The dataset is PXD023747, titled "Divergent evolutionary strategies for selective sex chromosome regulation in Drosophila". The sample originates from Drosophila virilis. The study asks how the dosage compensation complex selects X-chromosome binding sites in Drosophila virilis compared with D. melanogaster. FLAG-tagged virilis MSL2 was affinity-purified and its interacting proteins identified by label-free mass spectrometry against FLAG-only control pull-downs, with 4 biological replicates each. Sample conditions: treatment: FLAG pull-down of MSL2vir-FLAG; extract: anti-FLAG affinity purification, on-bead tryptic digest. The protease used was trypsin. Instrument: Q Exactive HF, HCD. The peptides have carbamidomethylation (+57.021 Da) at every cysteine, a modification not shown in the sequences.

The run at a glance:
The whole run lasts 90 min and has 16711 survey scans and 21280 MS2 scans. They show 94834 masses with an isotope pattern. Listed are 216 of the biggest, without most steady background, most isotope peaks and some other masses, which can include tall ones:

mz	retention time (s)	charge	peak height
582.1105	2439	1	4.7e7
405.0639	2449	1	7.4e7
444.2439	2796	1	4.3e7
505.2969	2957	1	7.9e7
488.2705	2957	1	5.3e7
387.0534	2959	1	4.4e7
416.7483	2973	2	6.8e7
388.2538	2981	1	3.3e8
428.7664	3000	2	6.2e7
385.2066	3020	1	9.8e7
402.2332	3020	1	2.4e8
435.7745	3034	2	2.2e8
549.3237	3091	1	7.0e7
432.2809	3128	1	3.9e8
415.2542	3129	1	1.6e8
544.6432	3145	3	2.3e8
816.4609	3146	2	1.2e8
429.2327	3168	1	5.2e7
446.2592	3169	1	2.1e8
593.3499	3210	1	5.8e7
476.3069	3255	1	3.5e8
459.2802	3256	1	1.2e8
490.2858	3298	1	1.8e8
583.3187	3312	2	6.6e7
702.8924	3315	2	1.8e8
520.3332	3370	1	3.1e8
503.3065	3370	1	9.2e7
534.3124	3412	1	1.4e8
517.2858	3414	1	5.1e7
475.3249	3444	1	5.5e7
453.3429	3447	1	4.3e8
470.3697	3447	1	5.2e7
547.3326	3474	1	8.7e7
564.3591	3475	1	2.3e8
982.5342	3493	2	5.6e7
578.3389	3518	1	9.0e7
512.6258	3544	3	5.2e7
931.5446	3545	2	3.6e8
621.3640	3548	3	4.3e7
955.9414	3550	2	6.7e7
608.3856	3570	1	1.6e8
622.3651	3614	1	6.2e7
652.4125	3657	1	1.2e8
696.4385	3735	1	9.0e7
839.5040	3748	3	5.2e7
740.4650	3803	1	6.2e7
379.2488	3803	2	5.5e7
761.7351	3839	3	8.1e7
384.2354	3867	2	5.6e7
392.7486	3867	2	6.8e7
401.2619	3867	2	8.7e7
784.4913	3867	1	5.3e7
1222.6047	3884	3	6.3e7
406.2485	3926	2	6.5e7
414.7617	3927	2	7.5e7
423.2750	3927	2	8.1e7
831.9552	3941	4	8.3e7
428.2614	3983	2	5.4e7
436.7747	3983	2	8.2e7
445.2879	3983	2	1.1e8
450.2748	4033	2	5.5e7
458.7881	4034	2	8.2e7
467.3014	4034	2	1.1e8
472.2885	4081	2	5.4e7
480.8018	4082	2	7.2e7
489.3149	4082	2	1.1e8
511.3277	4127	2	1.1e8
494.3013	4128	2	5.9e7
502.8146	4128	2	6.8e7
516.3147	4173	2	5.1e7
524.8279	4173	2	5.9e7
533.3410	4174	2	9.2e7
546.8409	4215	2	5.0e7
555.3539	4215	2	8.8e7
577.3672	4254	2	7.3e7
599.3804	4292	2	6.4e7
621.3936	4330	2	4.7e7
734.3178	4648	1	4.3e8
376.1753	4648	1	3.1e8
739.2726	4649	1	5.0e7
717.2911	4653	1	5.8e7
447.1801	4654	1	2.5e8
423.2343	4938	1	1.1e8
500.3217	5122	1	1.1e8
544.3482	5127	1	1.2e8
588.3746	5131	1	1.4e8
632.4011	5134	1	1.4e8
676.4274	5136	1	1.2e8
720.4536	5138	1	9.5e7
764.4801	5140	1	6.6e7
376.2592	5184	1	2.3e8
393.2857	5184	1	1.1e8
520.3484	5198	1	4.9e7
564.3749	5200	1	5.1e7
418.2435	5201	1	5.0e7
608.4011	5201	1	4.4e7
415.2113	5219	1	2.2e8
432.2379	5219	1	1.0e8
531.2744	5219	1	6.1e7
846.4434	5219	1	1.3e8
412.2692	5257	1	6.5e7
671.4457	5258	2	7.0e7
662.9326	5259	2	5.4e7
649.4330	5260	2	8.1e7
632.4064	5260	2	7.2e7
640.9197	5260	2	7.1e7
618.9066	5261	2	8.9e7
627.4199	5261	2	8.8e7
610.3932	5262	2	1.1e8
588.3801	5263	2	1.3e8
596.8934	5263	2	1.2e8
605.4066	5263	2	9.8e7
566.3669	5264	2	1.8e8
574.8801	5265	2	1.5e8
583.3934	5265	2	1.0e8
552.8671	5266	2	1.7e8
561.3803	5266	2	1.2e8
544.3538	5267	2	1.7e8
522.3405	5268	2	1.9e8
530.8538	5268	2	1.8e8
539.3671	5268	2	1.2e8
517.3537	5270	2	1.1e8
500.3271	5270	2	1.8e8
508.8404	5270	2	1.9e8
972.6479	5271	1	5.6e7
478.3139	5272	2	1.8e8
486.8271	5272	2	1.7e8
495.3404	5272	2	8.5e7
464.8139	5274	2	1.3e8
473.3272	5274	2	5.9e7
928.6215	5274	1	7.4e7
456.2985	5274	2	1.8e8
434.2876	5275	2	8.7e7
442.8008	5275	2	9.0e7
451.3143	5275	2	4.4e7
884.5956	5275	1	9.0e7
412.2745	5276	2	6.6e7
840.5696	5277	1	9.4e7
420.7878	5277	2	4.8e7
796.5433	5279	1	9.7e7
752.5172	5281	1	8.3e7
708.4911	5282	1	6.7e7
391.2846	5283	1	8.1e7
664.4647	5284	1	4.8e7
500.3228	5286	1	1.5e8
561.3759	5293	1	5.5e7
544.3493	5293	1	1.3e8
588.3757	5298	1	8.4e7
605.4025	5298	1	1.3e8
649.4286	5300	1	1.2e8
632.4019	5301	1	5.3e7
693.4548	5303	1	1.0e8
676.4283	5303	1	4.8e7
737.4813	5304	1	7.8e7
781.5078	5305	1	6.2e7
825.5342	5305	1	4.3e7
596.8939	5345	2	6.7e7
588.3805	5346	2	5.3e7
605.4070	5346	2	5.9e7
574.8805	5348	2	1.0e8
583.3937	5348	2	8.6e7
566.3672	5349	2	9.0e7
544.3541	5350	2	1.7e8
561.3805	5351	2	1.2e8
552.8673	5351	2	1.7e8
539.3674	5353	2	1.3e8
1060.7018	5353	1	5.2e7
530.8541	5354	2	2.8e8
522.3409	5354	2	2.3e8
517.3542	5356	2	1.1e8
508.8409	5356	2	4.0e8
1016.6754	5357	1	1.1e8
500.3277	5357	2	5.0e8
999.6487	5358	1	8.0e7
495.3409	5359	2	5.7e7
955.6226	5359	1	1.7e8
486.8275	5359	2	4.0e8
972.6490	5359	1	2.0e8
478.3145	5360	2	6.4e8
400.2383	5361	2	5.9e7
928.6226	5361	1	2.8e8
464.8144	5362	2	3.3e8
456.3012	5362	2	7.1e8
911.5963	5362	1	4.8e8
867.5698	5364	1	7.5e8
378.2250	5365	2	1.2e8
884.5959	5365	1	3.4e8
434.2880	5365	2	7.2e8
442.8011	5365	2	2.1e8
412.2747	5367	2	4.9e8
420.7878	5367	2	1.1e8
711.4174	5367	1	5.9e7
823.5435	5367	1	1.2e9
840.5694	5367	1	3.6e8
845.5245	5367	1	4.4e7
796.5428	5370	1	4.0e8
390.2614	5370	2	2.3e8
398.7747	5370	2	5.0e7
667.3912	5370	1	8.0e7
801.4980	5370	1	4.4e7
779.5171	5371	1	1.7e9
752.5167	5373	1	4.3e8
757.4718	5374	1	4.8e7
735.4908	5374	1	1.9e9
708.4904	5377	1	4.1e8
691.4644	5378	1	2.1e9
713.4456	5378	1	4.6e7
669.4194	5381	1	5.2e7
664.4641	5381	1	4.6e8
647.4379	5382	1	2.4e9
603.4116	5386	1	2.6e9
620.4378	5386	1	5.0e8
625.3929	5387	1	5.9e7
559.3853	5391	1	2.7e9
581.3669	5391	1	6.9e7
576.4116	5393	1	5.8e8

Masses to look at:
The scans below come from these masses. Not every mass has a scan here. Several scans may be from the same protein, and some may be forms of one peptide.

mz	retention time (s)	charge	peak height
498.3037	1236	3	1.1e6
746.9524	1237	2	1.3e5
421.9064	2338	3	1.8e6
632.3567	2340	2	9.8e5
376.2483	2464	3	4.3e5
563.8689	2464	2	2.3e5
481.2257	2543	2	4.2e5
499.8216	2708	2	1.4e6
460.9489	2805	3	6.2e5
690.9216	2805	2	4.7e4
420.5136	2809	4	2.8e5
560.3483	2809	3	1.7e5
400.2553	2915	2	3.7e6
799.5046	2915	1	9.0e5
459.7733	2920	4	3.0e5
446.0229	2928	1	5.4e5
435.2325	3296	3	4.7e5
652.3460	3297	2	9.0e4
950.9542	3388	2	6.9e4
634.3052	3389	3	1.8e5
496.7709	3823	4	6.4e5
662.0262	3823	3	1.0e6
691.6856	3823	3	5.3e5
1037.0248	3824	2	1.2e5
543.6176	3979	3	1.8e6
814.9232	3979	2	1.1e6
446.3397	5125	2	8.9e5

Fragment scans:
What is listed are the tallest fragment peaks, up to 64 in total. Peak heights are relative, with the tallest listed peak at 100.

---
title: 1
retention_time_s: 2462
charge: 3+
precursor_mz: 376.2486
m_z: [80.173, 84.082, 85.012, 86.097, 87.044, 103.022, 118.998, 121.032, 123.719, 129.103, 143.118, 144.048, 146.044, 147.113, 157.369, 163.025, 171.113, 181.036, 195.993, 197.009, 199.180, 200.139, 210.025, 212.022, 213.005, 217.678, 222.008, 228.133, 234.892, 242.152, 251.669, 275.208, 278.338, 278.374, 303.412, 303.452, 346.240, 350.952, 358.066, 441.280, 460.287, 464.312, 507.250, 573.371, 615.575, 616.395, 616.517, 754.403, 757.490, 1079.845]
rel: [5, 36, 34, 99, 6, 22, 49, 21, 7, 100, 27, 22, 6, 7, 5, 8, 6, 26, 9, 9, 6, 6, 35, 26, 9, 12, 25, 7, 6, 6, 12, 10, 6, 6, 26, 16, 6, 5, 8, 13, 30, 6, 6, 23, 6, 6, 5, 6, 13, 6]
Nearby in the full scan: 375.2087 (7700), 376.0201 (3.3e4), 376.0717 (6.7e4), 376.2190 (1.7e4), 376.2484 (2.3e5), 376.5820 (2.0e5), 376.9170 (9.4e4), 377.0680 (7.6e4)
Candidate: AKAVALLNAKK 0.99
From: Large ribosomal subunit protein uL23 N-terminal domain-containing protein (Dvir\GJ12535, B4LBU6)
Annotated peaks: 129.103 = y1-18, 86.097 = imm L/I, 84.082 = imm K-17, 460.287 = y4, 573.371 = y5, 757.490 = y7, 441.280 = b5, 275.208 = y2, 147.113 = y1, 200.139 = b2, 242.152 = int(AVA), 346.240 = y3

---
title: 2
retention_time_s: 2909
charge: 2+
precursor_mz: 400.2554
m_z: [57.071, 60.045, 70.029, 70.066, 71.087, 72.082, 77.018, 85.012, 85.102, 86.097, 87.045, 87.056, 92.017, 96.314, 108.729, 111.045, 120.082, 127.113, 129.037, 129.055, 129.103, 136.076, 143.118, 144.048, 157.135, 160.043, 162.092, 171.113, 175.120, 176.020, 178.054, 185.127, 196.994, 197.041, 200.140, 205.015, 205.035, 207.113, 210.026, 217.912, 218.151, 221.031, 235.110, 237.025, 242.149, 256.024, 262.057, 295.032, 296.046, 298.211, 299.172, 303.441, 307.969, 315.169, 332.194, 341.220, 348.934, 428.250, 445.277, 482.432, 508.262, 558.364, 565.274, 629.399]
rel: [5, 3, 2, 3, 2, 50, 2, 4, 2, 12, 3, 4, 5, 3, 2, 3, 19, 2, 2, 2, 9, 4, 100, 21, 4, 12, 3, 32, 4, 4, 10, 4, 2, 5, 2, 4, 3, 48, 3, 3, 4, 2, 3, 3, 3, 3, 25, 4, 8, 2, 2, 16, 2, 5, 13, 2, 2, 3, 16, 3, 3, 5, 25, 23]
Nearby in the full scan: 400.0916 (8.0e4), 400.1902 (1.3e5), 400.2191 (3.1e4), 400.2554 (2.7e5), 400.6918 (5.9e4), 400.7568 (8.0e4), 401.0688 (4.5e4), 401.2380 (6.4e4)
Candidate: AVALLNAK 0.99
From: Large ribosomal subunit protein uL23 N-terminal domain-containing protein (Dvir\GJ12535, B4LBU6)
Annotated peaks: 143.118 = a2, 72.082 = imm V, 171.113 = b2, 629.399 = y6, 445.277 = y4, 332.194 = y3, 86.097 = imm L/I, 129.103 = y1-18, 558.364 = y5, 315.169 = y3-17, 218.151 = y2, 87.056 = imm N, 157.135 = int(AL-28), 185.127 = int(AL), 242.149 = b3, 428.250 = y4-17, 200.140 = y2-18, 341.220 = int(LLN), 299.172 = int(LNA), 298.211 = int(ALL)

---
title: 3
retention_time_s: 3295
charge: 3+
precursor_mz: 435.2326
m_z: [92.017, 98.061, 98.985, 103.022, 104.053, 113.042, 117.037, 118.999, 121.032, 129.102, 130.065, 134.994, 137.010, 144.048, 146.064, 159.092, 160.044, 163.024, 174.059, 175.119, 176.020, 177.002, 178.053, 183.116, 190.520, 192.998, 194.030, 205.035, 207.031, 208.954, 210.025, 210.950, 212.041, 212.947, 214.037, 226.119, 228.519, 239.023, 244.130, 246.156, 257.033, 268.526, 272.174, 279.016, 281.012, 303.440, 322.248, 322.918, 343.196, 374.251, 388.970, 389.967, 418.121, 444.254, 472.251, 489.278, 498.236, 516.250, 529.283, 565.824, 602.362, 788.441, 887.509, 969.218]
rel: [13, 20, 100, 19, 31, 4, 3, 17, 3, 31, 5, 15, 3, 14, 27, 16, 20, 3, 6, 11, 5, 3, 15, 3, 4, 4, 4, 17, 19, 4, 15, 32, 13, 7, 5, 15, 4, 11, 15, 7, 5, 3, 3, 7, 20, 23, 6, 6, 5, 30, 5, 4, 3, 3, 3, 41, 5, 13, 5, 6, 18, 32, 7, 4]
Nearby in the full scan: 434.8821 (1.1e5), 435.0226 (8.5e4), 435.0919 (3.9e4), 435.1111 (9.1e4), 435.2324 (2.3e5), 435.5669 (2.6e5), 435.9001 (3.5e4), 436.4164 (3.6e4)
Candidate: [Acetyl]-MDKVWIDKAR 0.99
From: Uncharacterized protein, isoform A (Dvir\GJ27115, A0A0Q9WBG6)
Annotated peaks: 489.278 = y4, 788.441 = y6, 104.053 = imm M, 374.251 = y3, 146.064 = a1, 602.362 = y5, 159.092 = imm W, 516.250 = b4, 175.119 = y1, 887.509 = y7, 246.156 = y2, 174.059 = b1, 565.824 = y9^2, 343.196 = int(DKV), 498.236 = b4-18, 472.251 = y4-17

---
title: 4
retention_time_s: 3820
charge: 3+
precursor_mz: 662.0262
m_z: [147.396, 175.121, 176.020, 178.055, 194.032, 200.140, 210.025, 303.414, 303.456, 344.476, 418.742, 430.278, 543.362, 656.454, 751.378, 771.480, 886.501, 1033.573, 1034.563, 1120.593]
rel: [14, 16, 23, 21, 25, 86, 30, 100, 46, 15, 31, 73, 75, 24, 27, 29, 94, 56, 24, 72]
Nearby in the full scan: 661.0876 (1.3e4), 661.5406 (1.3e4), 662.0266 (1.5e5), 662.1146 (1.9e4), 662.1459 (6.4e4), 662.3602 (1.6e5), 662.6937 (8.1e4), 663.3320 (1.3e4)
Candidate: NIKHSGNISFDDILAIAR 0.99
From: Large ribosomal subunit protein uL11 (Dvir\GJ20445, B4LP07)
Annotated peaks: 886.501 = y8, 200.140 = a2, 543.362 = y5, 430.278 = y4, 1120.593 = y10, 1033.573 = y9, 771.480 = y7, 751.378 = b7, 656.454 = y6, 175.121 = y1

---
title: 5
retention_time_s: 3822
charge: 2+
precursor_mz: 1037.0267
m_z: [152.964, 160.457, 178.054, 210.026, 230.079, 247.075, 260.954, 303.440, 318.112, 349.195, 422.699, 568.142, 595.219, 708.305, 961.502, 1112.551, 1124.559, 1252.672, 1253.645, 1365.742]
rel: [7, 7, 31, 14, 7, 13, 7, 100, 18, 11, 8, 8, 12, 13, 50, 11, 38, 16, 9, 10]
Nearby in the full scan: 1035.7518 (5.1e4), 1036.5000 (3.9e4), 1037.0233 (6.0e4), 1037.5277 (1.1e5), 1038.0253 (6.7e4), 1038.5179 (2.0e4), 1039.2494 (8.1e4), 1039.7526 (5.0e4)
Candidate: MDAYNIIKYPLTTEAAMK 0.90
From: Large ribosomal subunit protein uL23 N-terminal domain-containing protein (Dvir\GJ12535, B4LBU6)
Annotated peaks: 961.502 = y9, 1124.559 = y10, 318.112 = b3, 1252.672 = y11, 708.305 = b6, 247.075 = b2, 595.219 = b5, 349.195 = y3, 1112.551 = b9, 1365.742 = y12

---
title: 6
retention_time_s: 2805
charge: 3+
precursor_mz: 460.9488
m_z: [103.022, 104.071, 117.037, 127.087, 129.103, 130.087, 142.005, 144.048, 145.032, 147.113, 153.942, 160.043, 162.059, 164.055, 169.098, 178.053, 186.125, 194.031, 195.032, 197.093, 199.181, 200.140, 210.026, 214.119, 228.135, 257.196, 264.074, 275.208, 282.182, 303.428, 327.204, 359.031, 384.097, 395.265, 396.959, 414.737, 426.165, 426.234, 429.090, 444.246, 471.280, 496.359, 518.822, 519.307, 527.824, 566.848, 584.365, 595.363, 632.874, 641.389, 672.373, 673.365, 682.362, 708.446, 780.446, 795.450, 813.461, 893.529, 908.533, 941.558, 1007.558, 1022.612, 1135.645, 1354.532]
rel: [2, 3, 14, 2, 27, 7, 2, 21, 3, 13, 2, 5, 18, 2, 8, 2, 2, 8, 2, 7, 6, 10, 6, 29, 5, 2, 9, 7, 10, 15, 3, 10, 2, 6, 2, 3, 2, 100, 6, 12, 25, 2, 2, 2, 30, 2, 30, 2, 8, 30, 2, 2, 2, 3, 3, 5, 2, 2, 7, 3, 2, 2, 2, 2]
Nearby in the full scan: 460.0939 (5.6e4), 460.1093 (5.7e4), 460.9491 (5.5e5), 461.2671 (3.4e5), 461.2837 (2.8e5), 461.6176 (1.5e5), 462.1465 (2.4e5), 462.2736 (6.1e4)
Candidate: VNILIRPDGQKK 0.99
From: Large ribosomal subunit protein uL23 N-terminal domain-containing protein (Dvir\GJ12535, B4LBU6)
Annotated peaks: 584.365 = y10^2, 527.824 = y9^2, 641.389 = y11^2, 214.119 = b2, 129.103 = y1-18, 471.280 = y8^2, 147.113 = y1, 632.874 = y11-17^2, 197.093 = b2-17, 130.087 = y1-17, 275.208 = y2, 327.204 = b3, 414.737 = y7^2, 941.558 = y8, 186.125 = a2, 519.307 = y9-17^2, 518.822 = y9-18^2, 672.373 = y6, 496.359 = int(ILIR), 257.196 = y2-18

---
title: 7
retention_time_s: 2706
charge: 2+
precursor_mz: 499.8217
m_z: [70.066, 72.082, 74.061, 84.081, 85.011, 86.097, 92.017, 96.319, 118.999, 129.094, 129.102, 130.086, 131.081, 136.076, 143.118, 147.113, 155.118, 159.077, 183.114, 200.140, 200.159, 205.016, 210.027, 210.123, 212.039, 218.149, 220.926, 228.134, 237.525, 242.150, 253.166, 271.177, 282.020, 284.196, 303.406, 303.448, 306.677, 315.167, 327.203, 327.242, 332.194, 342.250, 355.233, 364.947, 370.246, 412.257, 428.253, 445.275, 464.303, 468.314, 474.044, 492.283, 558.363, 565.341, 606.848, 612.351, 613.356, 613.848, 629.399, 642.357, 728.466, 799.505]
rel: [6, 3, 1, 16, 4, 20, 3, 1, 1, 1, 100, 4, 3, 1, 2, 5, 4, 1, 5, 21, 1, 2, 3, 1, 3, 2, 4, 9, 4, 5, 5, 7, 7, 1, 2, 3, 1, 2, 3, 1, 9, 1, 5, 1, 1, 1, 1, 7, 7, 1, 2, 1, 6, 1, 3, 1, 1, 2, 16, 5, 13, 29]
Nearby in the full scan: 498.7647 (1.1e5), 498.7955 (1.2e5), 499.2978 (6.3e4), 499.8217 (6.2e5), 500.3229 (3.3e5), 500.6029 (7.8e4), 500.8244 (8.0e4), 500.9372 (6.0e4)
Compared with scan 1, this peptide measures about 128.10 Da lighter. Shared peaks include scan 1's b2 and y1. Shifted by that mass: scan 1's y3 to 218.149 (y2 here), y4 to 332.194 (y3 here), y5 to 445.275 (y4 here), y7 to 629.399 (y6 here).
Candidate: AKAVALLNAK 0.99
From: Large ribosomal subunit protein uL23 N-terminal domain-containing protein (Dvir\GJ12535, B4LBU6)
Annotated peaks: 129.102 = y1-18, 799.505 = y8, 200.140 = b2, 86.097 = imm L/I, 84.081 = imm K-17, 629.399 = y6, 728.466 = y7, 332.194 = y3, 228.134 = int(LN), 445.275 = y4, 271.177 = b3, 464.303 = y9^2, 558.363 = y5, 147.113 = y1, 183.114 = b2-17, 242.150 = int(AVA), 253.166 = b3-18, 355.233 = int(AVAL), 130.086 = y1-17, 72.082 = imm V, 218.149 = y2, 315.167 = y3-17, 342.250 = a4, 370.246 = b4, 428.253 = y4-17, 284.196 = int(VAL), 412.257 = int(ALLN)

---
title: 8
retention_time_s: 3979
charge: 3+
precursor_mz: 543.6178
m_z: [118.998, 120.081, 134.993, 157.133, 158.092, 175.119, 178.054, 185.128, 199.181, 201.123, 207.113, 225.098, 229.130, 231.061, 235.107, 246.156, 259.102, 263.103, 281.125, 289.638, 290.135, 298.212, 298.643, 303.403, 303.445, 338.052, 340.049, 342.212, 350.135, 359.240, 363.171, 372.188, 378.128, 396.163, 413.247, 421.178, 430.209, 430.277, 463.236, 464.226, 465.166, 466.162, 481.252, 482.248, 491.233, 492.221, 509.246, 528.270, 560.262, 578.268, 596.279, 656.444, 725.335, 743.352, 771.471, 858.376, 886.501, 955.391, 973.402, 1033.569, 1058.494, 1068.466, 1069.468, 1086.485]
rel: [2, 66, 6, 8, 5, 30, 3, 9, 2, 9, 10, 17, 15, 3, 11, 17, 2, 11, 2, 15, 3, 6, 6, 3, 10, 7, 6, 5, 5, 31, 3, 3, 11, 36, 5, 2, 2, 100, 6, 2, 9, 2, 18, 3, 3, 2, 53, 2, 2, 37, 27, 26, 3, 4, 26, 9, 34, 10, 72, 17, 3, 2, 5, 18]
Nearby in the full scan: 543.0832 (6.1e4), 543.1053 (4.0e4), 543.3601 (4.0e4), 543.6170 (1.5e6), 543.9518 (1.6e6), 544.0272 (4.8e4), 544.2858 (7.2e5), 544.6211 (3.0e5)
Against scan 4, the neutral mass is about 355.23 Da lighter. Recurring here: that scan's y1, y4, y6, y7, y8 and y9. Moved by the same mass: that scan's b7 to 396.163 (b4 here).
Candidate: HSGNISFDDILAIAR 0.99
From: Large ribosomal subunit protein uL11 (Dvir\GJ20445, B4LP07)
Annotated peaks: 430.277 = y4, 973.402 = b9, 120.081 = imm F, 509.246 = b5, 578.268 = b6-18, 396.163 = b4, 886.501 = y8, 359.240 = y3, 175.119 = y1, 596.279 = b6, 656.444 = y6, 771.471 = y7, 481.252 = a5, 1086.485 = b10, 1033.569 = y9, 225.098 = b2, 246.156 = y2, 229.130 = y2-17, 289.638 = b6-18^2, 263.103 = int(FD), 378.128 = int(FDD), 235.107 = int(SF), 955.391 = b9-18, 207.113 = int(SF-28), 185.128 = int(LA), 201.123 = int(IS), 858.376 = b8, 157.133 = int(LA-28), 298.643 = b6^2, 298.212 = int(ILA), 350.135 = int(SFD), 342.212 = y3-17, 1069.468 = b10-17, 158.092 = y1-17, 413.247 = y4-17, 743.352 = b7, 491.233 = b5-18, 1058.494 = a10, 363.171 = b7-18^2, 725.335 = b7-18, 372.188 = int(SGNI), 231.061 = int(DD), 492.221 = b5-17, 1068.466 = b10-18, 259.102 = int(SGN), 421.178 = b8-17^2

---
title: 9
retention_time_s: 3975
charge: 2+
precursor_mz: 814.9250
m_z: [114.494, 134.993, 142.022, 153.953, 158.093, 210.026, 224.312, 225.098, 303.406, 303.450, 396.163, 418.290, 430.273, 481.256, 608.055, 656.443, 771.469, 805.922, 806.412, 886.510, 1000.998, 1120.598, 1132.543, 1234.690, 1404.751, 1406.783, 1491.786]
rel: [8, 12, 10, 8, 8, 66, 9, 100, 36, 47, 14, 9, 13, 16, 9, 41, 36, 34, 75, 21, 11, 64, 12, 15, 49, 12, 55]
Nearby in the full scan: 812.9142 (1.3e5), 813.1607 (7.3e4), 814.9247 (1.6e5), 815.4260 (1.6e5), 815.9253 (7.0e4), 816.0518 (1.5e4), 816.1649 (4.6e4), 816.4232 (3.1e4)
Same neutral mass as scan 8, in a different charge state and at about the same time. Recurring here: that scan's b2, b4, y4, y6, y7 and y8.
Candidate: HSGNISFDDILAIAR 0.99
From: Large ribosomal subunit protein uL11 (Dvir\GJ20445, B4LP07)
Annotated peaks: 225.098 = b2, 806.412 = precursor-17^2, 1120.598 = y10, 1491.786 = y14, 1404.751 = y13, 656.443 = y6, 771.469 = y7, 805.922 = precursor-18^2, 886.510 = y8, 396.163 = b4, 430.273 = y4, 158.093 = y1-17

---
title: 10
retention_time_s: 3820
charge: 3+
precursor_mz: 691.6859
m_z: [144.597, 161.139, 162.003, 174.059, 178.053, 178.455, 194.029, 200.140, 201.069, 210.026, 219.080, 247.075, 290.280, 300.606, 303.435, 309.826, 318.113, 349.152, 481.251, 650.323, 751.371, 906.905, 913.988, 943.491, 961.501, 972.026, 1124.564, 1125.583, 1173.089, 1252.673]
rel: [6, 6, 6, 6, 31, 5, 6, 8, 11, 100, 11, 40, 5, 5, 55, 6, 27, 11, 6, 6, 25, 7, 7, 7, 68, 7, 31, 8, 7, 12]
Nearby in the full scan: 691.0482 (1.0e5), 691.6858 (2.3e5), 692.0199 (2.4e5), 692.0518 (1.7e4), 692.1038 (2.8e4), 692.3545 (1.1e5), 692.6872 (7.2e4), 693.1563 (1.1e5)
Same neutral mass as scan 5, at another charge and at about the same time. The peaks in common include that scan's b2, b3, y9, y10 and y11.
Candidate: MDAYNIIKYPLTTEAAMK 0.90
From: Large ribosomal subunit protein uL23 N-terminal domain-containing protein (Dvir\GJ12535, B4LBU6)
Annotated peaks: 961.501 = y9, 247.075 = b2, 1124.564 = y10, 318.113 = b3, 751.371 = y7, 1252.673 = y11, 349.152 = int(AYN), 219.080 = a2, 913.988 = y16^2, 943.491 = y9-18, 481.251 = y9^2, 650.323 = y6

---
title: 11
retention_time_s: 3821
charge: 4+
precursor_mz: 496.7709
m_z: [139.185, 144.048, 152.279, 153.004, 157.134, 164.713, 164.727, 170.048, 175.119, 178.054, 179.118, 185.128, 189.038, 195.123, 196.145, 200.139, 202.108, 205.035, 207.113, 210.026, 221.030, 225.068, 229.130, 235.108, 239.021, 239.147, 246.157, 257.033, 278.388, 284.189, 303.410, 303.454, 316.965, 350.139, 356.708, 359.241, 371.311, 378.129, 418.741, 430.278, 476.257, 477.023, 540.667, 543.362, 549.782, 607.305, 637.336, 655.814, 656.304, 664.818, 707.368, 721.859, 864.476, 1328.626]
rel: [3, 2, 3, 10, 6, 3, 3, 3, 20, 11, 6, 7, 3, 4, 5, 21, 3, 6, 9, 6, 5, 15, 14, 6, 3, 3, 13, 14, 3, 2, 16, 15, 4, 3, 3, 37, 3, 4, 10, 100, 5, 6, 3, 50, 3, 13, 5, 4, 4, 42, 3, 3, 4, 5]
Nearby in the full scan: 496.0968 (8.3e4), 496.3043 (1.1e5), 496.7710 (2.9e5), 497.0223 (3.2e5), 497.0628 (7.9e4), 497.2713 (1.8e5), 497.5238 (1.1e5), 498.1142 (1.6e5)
Same neutral mass as scan 4, in a different charge state and at about the same time. The peaks in common include scan 4's y1, y4 and y5.
Candidate: NIKHSGNISFDDILAIAR 0.99
From: Large ribosomal subunit protein uL11 (Dvir\GJ20445, B4LP07)
Annotated peaks: 430.278 = y4, 543.362 = y5, 664.818 = b12^2, 359.241 = y3, 200.139 = a2, 175.119 = y1, 229.130 = y2-17, 246.157 = y2, 607.305 = b11^2, 207.113 = int(SF-28), 185.128 = int(LA), 157.134 = int(LA-28), 235.108 = int(SF), 1328.626 = b12, 476.257 = b9^2, 656.304 = b12-17^2, 864.476 = b8, 378.129 = int(FDD), 655.814 = b12-18^2

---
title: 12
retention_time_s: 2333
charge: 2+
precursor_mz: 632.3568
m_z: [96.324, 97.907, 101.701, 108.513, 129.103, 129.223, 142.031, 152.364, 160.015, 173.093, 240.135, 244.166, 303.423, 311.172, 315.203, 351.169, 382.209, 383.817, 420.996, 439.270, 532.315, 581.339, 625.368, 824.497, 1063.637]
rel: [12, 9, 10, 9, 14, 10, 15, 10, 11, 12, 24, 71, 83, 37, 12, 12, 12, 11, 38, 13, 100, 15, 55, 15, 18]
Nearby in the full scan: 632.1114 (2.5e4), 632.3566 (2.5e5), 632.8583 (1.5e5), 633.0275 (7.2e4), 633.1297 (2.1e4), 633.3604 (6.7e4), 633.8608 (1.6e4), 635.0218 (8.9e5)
Candidate: EAPAAAKPAAAAPK 0.90
From: Large ribosomal subunit protein uL23 N-terminal domain-containing protein (Dvir\GJ12535, B4LBU6)
Annotated peaks: 532.315 = y12^2, 244.166 = y2, 625.368 = y7, 311.172 = b7-18^2, 240.135 = int(APA), 1063.637 = y12, 824.497 = y9, 129.103 = y1-18, 439.270 = int(PAAAK), 173.093 = a2, 382.209 = int(PAAAA), 351.169 = b4-18, 315.203 = y3

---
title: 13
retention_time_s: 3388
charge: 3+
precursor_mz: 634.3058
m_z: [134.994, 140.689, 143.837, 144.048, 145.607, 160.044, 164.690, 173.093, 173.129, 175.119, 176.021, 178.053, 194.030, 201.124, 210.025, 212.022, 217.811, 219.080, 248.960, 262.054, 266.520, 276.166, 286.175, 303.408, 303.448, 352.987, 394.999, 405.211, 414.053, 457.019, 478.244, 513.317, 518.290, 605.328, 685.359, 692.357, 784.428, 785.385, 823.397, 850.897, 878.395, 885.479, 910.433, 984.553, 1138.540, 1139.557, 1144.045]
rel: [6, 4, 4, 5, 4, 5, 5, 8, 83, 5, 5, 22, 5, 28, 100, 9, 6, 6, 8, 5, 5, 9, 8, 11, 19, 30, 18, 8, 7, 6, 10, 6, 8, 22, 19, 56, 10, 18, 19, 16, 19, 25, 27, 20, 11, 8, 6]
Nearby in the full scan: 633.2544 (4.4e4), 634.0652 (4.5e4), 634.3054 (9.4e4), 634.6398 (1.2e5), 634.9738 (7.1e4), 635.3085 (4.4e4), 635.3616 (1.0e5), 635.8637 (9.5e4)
Candidate: SLMSSEKDISMSSLETR 0.99
From: Regulatory protein zeste (Dvir\GJ22426, B4LN18)
Annotated peaks: 173.129 = a2, 692.357 = y6, 201.124 = b2, 910.433 = y8, 605.328 = y5, 878.395 = b8, 823.397 = y7, 785.385 = y14^2, 850.897 = y15^2, 1138.540 = y10, 276.166 = y2, 405.211 = y3, 518.290 = y4, 219.080 = int(MS), 175.119 = y1

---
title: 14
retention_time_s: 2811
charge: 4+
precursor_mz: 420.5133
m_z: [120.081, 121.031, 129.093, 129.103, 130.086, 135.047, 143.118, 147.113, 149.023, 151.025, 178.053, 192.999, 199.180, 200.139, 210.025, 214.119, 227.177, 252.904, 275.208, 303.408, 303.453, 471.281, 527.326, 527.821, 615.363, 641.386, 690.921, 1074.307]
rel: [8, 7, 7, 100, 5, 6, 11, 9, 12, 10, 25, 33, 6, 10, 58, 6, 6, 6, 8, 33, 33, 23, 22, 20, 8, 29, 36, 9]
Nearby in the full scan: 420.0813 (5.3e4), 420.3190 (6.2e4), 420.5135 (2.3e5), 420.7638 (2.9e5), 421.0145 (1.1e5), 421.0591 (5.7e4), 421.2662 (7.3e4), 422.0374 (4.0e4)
Compared with scan 6, this peptide measures about 298.20 Da heavier. Recurring here: scan 6's y1, y2, y8^2, y9^2 and y11^2.
Candidate: VAKVNILIRPDGQKK 0.99
From: Large ribosomal subunit protein uL23 N-terminal domain-containing protein (Dvir\GJ12535, B4LBU6)
Annotated peaks: 129.103 = y1-18, 690.921 = y12^2, 641.386 = y11^2, 471.281 = y8^2, 527.326 = y14^3, 527.821 = y9^2, 143.118 = a2, 147.113 = y1, 275.208 = y2, 130.086 = y1-17

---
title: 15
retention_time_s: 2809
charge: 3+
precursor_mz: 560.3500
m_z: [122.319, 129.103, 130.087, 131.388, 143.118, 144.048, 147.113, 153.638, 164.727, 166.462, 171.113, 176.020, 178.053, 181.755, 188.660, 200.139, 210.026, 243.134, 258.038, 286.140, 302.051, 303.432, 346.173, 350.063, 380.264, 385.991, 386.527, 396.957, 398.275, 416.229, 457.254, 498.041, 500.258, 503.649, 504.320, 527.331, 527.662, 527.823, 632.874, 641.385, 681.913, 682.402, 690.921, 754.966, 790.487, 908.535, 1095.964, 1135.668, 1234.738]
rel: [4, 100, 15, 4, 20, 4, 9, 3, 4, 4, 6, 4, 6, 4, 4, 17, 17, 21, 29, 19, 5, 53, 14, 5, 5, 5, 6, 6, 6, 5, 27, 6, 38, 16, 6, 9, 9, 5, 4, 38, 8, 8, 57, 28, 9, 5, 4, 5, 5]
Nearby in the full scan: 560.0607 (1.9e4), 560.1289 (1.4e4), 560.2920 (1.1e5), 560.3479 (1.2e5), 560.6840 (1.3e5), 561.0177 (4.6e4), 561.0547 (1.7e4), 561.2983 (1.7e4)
Same neutral mass as scan 14, at another charge and at about the same time. The peaks in common include scan 14's y1, y9^2, y11^2, y12^2 and y14^3.
Candidate: VAKVNILIRPDGQKK 0.90
From: Large ribosomal subunit protein uL23 N-terminal domain-containing protein (Dvir\GJ12535, B4LBU6)
Annotated peaks: 129.103 = y1-18, 690.921 = y12^2, 641.385 = y11^2, 754.966 = y13^2, 143.118 = a2, 503.649 = y13^3, 130.087 = y1-17, 790.487 = y14^2, 527.662 = y14^3 13C, 147.113 = y1, 527.331 = y14^3, 681.913 = y12-18^2, 682.402 = y12-17^2, 398.275 = b4, 171.113 = b2, 527.823 = y9^2, 380.264 = b4-18, 632.874 = y11-17^2

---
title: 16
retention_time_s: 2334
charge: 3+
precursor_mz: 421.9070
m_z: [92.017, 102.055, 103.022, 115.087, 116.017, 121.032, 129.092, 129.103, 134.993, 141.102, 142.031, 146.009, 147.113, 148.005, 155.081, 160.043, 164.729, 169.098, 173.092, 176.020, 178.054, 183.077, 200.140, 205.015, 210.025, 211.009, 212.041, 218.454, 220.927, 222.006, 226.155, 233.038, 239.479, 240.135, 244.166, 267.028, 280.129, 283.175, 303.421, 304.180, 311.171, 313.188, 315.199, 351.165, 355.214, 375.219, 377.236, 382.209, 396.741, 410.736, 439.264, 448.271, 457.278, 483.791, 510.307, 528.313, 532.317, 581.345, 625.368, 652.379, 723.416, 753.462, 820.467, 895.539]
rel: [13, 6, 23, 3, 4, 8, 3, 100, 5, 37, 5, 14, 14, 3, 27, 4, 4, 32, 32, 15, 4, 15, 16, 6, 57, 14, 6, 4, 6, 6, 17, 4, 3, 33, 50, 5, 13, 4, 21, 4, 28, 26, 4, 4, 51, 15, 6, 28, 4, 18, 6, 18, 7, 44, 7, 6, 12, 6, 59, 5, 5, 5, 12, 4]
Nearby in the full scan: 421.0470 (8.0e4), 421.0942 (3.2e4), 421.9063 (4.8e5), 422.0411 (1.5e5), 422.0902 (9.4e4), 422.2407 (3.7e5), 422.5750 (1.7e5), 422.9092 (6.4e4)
The same neutral mass as scan 12, at another charge and at about the same time. The peaks in common include scan 12's y2, y3, y7 and y12^2.
Candidate: EAPAAAKPAAAAPK 0.99
From: Large ribosomal subunit protein uL23 N-terminal domain-containing protein (Dvir\GJ12535, B4LBU6)
Annotated peaks: 129.103 = y1-18, 625.368 = y7, 355.214 = y12^3, 244.166 = y2, 483.791 = y11^2, 240.135 = int(APA), 173.092 = a2, 311.171 = b7-18^2, 382.209 = int(PAAAA), 313.188 = y7^2, 448.271 = y10^2, 226.155 = y2-18, 183.077 = b2-18, 147.113 = y1, 280.129 = b3-18, 532.317 = y12^2, 457.278 = y5, 102.055 = a1, 528.313 = y6, 439.264 = int(PAAAK), 377.236 = y8^2, 753.462 = y8, 895.539 = y10, 315.199 = y3, 351.165 = b4-18

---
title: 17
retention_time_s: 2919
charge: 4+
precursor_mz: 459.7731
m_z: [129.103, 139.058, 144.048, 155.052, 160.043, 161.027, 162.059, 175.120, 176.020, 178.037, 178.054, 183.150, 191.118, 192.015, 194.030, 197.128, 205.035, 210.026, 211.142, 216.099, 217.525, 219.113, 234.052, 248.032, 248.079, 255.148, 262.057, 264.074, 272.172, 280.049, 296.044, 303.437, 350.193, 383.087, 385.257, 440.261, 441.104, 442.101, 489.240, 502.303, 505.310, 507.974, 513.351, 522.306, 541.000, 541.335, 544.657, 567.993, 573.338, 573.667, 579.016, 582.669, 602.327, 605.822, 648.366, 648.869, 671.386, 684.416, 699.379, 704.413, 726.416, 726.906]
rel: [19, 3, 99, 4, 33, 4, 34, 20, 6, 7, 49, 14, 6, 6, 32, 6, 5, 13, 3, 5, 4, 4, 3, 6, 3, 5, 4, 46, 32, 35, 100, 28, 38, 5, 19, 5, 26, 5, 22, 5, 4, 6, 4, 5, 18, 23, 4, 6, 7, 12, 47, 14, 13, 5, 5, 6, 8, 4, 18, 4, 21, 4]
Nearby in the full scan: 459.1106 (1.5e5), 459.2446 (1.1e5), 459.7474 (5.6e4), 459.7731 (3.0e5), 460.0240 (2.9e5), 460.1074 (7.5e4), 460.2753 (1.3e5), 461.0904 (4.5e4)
Candidate: TNVHFRRPTTLKLPR 0.99
From: Large ribosomal subunit protein uL23 N-terminal domain-containing protein (Dvir\GJ12535, B4LBU6)
Annotated peaks: 579.016 = y14^3, 272.172 = y2, 541.335 = y9^2, 726.416 = b12^2, 175.120 = y1, 385.257 = y3, 541.000 = y13^3, 507.974 = y12^3, 216.099 = b2, 255.148 = y2-17, 605.822 = b10^2, 522.306 = b13^3, 684.416 = y11-17^2, 513.351 = y4

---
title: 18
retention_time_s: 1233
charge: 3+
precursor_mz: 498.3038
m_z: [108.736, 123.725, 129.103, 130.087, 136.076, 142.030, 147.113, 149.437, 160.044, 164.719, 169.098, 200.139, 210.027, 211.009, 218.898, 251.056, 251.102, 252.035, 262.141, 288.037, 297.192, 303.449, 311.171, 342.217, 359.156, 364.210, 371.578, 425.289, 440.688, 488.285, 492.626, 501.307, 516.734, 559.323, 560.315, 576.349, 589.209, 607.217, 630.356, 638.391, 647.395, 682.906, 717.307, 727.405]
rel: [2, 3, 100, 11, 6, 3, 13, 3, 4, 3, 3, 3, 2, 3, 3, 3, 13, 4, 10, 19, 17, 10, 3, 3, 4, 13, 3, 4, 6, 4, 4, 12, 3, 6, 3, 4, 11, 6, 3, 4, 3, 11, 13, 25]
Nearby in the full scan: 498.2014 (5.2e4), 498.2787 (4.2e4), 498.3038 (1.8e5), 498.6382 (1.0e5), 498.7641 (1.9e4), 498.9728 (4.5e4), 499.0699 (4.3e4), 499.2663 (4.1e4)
Candidate: KAAAPAKKPAAAAGAAK 0.99
From: Large ribosomal subunit protein uL23 N-terminal domain-containing protein (Dvir\GJ12535, B4LBU6)
Annotated peaks: 129.103 = y1-18, 727.405 = y9, 297.192 = int(PAK), 147.113 = y1, 364.210 = y9^2, 682.906 = y16^2, 130.087 = y1-17, 559.323 = y7, 576.349 = y13^2, 425.289 = int(PAKK), 638.391 = b7, 492.626 = precursor-17^3, 488.285 = y6, 200.139 = b2, 630.356 = y8, 311.171 = int(AAAP), 342.217 = b4, 647.395 = y15^2

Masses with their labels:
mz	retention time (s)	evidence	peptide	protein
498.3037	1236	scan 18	KAAAPAKKPAAAAGAAK	Large ribosomal subunit protein uL23 N-terminal domain-containing protein (B4LBU6)
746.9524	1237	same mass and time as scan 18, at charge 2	KAAAPAKKPAAAAGAAK	Large ribosomal subunit protein uL23 N-terminal domain-containing protein (B4LBU6)
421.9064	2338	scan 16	EAPAAAKPAAAAPK	Large ribosomal subunit protein uL23 N-terminal domain-containing protein (B4LBU6)
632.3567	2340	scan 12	EAPAAAKPAAAAPK	Large ribosomal subunit protein uL23 N-terminal domain-containing protein (B4LBU6)
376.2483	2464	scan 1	AKAVALLNAKK	Large ribosomal subunit protein uL23 N-terminal domain-containing protein (B4LBU6)
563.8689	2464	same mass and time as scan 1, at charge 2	AKAVALLNAKK	Large ribosomal subunit protein uL23 N-terminal domain-containing protein (B4LBU6)
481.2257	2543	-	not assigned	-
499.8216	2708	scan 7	AKAVALLNAK	Large ribosomal subunit protein uL23 N-terminal domain-containing protein (B4LBU6)
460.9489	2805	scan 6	VNILIRPDGQKK	Large ribosomal subunit protein uL23 N-terminal domain-containing protein (B4LBU6)
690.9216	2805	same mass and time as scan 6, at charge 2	VNILIRPDGQKK	Large ribosomal subunit protein uL23 N-terminal domain-containing protein (B4LBU6)
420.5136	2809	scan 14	VAKVNILIRPDGQKK	Large ribosomal subunit protein uL23 N-terminal domain-containing protein (B4LBU6)
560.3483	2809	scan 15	VAKVNILIRPDGQKK	Large ribosomal subunit protein uL23 N-terminal domain-containing protein (B4LBU6)
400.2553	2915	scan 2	AVALLNAK	Large ribosomal subunit protein uL23 N-terminal domain-containing protein (B4LBU6)
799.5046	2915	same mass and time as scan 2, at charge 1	AVALLNAK	Large ribosomal subunit protein uL23 N-terminal domain-containing protein (B4LBU6)
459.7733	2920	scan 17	TNVHFRRPTTLKLPR	Large ribosomal subunit protein uL23 N-terminal domain-containing protein (B4LBU6)
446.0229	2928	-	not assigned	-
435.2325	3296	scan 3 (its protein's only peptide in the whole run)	[Acetyl]-MDKVWIDKAR	Uncharacterized protein, isoform A (A0A0Q9WBG6) (rests on one peptide)
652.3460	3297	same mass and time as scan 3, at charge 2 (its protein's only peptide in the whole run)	[Acetyl]-MDKVWIDKAR	Uncharacterized protein, isoform A (A0A0Q9WBG6) (rests on one peptide)
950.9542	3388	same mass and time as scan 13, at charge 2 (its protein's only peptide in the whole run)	SLMSSEKDISMSSLETR	Regulatory protein zeste (B4LN18) (rests on one peptide)
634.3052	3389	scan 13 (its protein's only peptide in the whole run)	SLMSSEKDISMSSLETR	Regulatory protein zeste (B4LN18) (rests on one peptide)
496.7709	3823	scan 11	NIKHSGNISFDDILAIAR	Large ribosomal subunit protein uL11 (B4LP07)
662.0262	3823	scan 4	NIKHSGNISFDDILAIAR	Large ribosomal subunit protein uL11 (B4LP07)
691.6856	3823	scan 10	MDAYNIIKYPLTTEAAMK	Large ribosomal subunit protein uL23 N-terminal domain-containing protein (B4LBU6)
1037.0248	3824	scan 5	MDAYNIIKYPLTTEAAMK	Large ribosomal subunit protein uL23 N-terminal domain-containing protein (B4LBU6)
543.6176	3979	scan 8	HSGNISFDDILAIAR	Large ribosomal subunit protein uL11 (B4LP07)
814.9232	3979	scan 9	HSGNISFDDILAIAR	Large ribosomal subunit protein uL11 (B4LP07)
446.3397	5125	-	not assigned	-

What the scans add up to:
- Scans 1, 2, 5, 6, 7, 10, 12, 14, 15, 16, 17 and 18: 9 peptides of Large ribosomal subunit protein uL23 N-terminal domain-containing protein (Dvir\GJ12535, B4LBU6). These scans cover residues 34-64, 133-143, 162-176, 191-208 and 241-255 of its 276 residues.
- Scans 4, 8, 9 and 11: 2 peptides of Large ribosomal subunit protein uL11 (Dvir\GJ20445, B4LP07). These scans cover residues 97-114 of its 165 residues.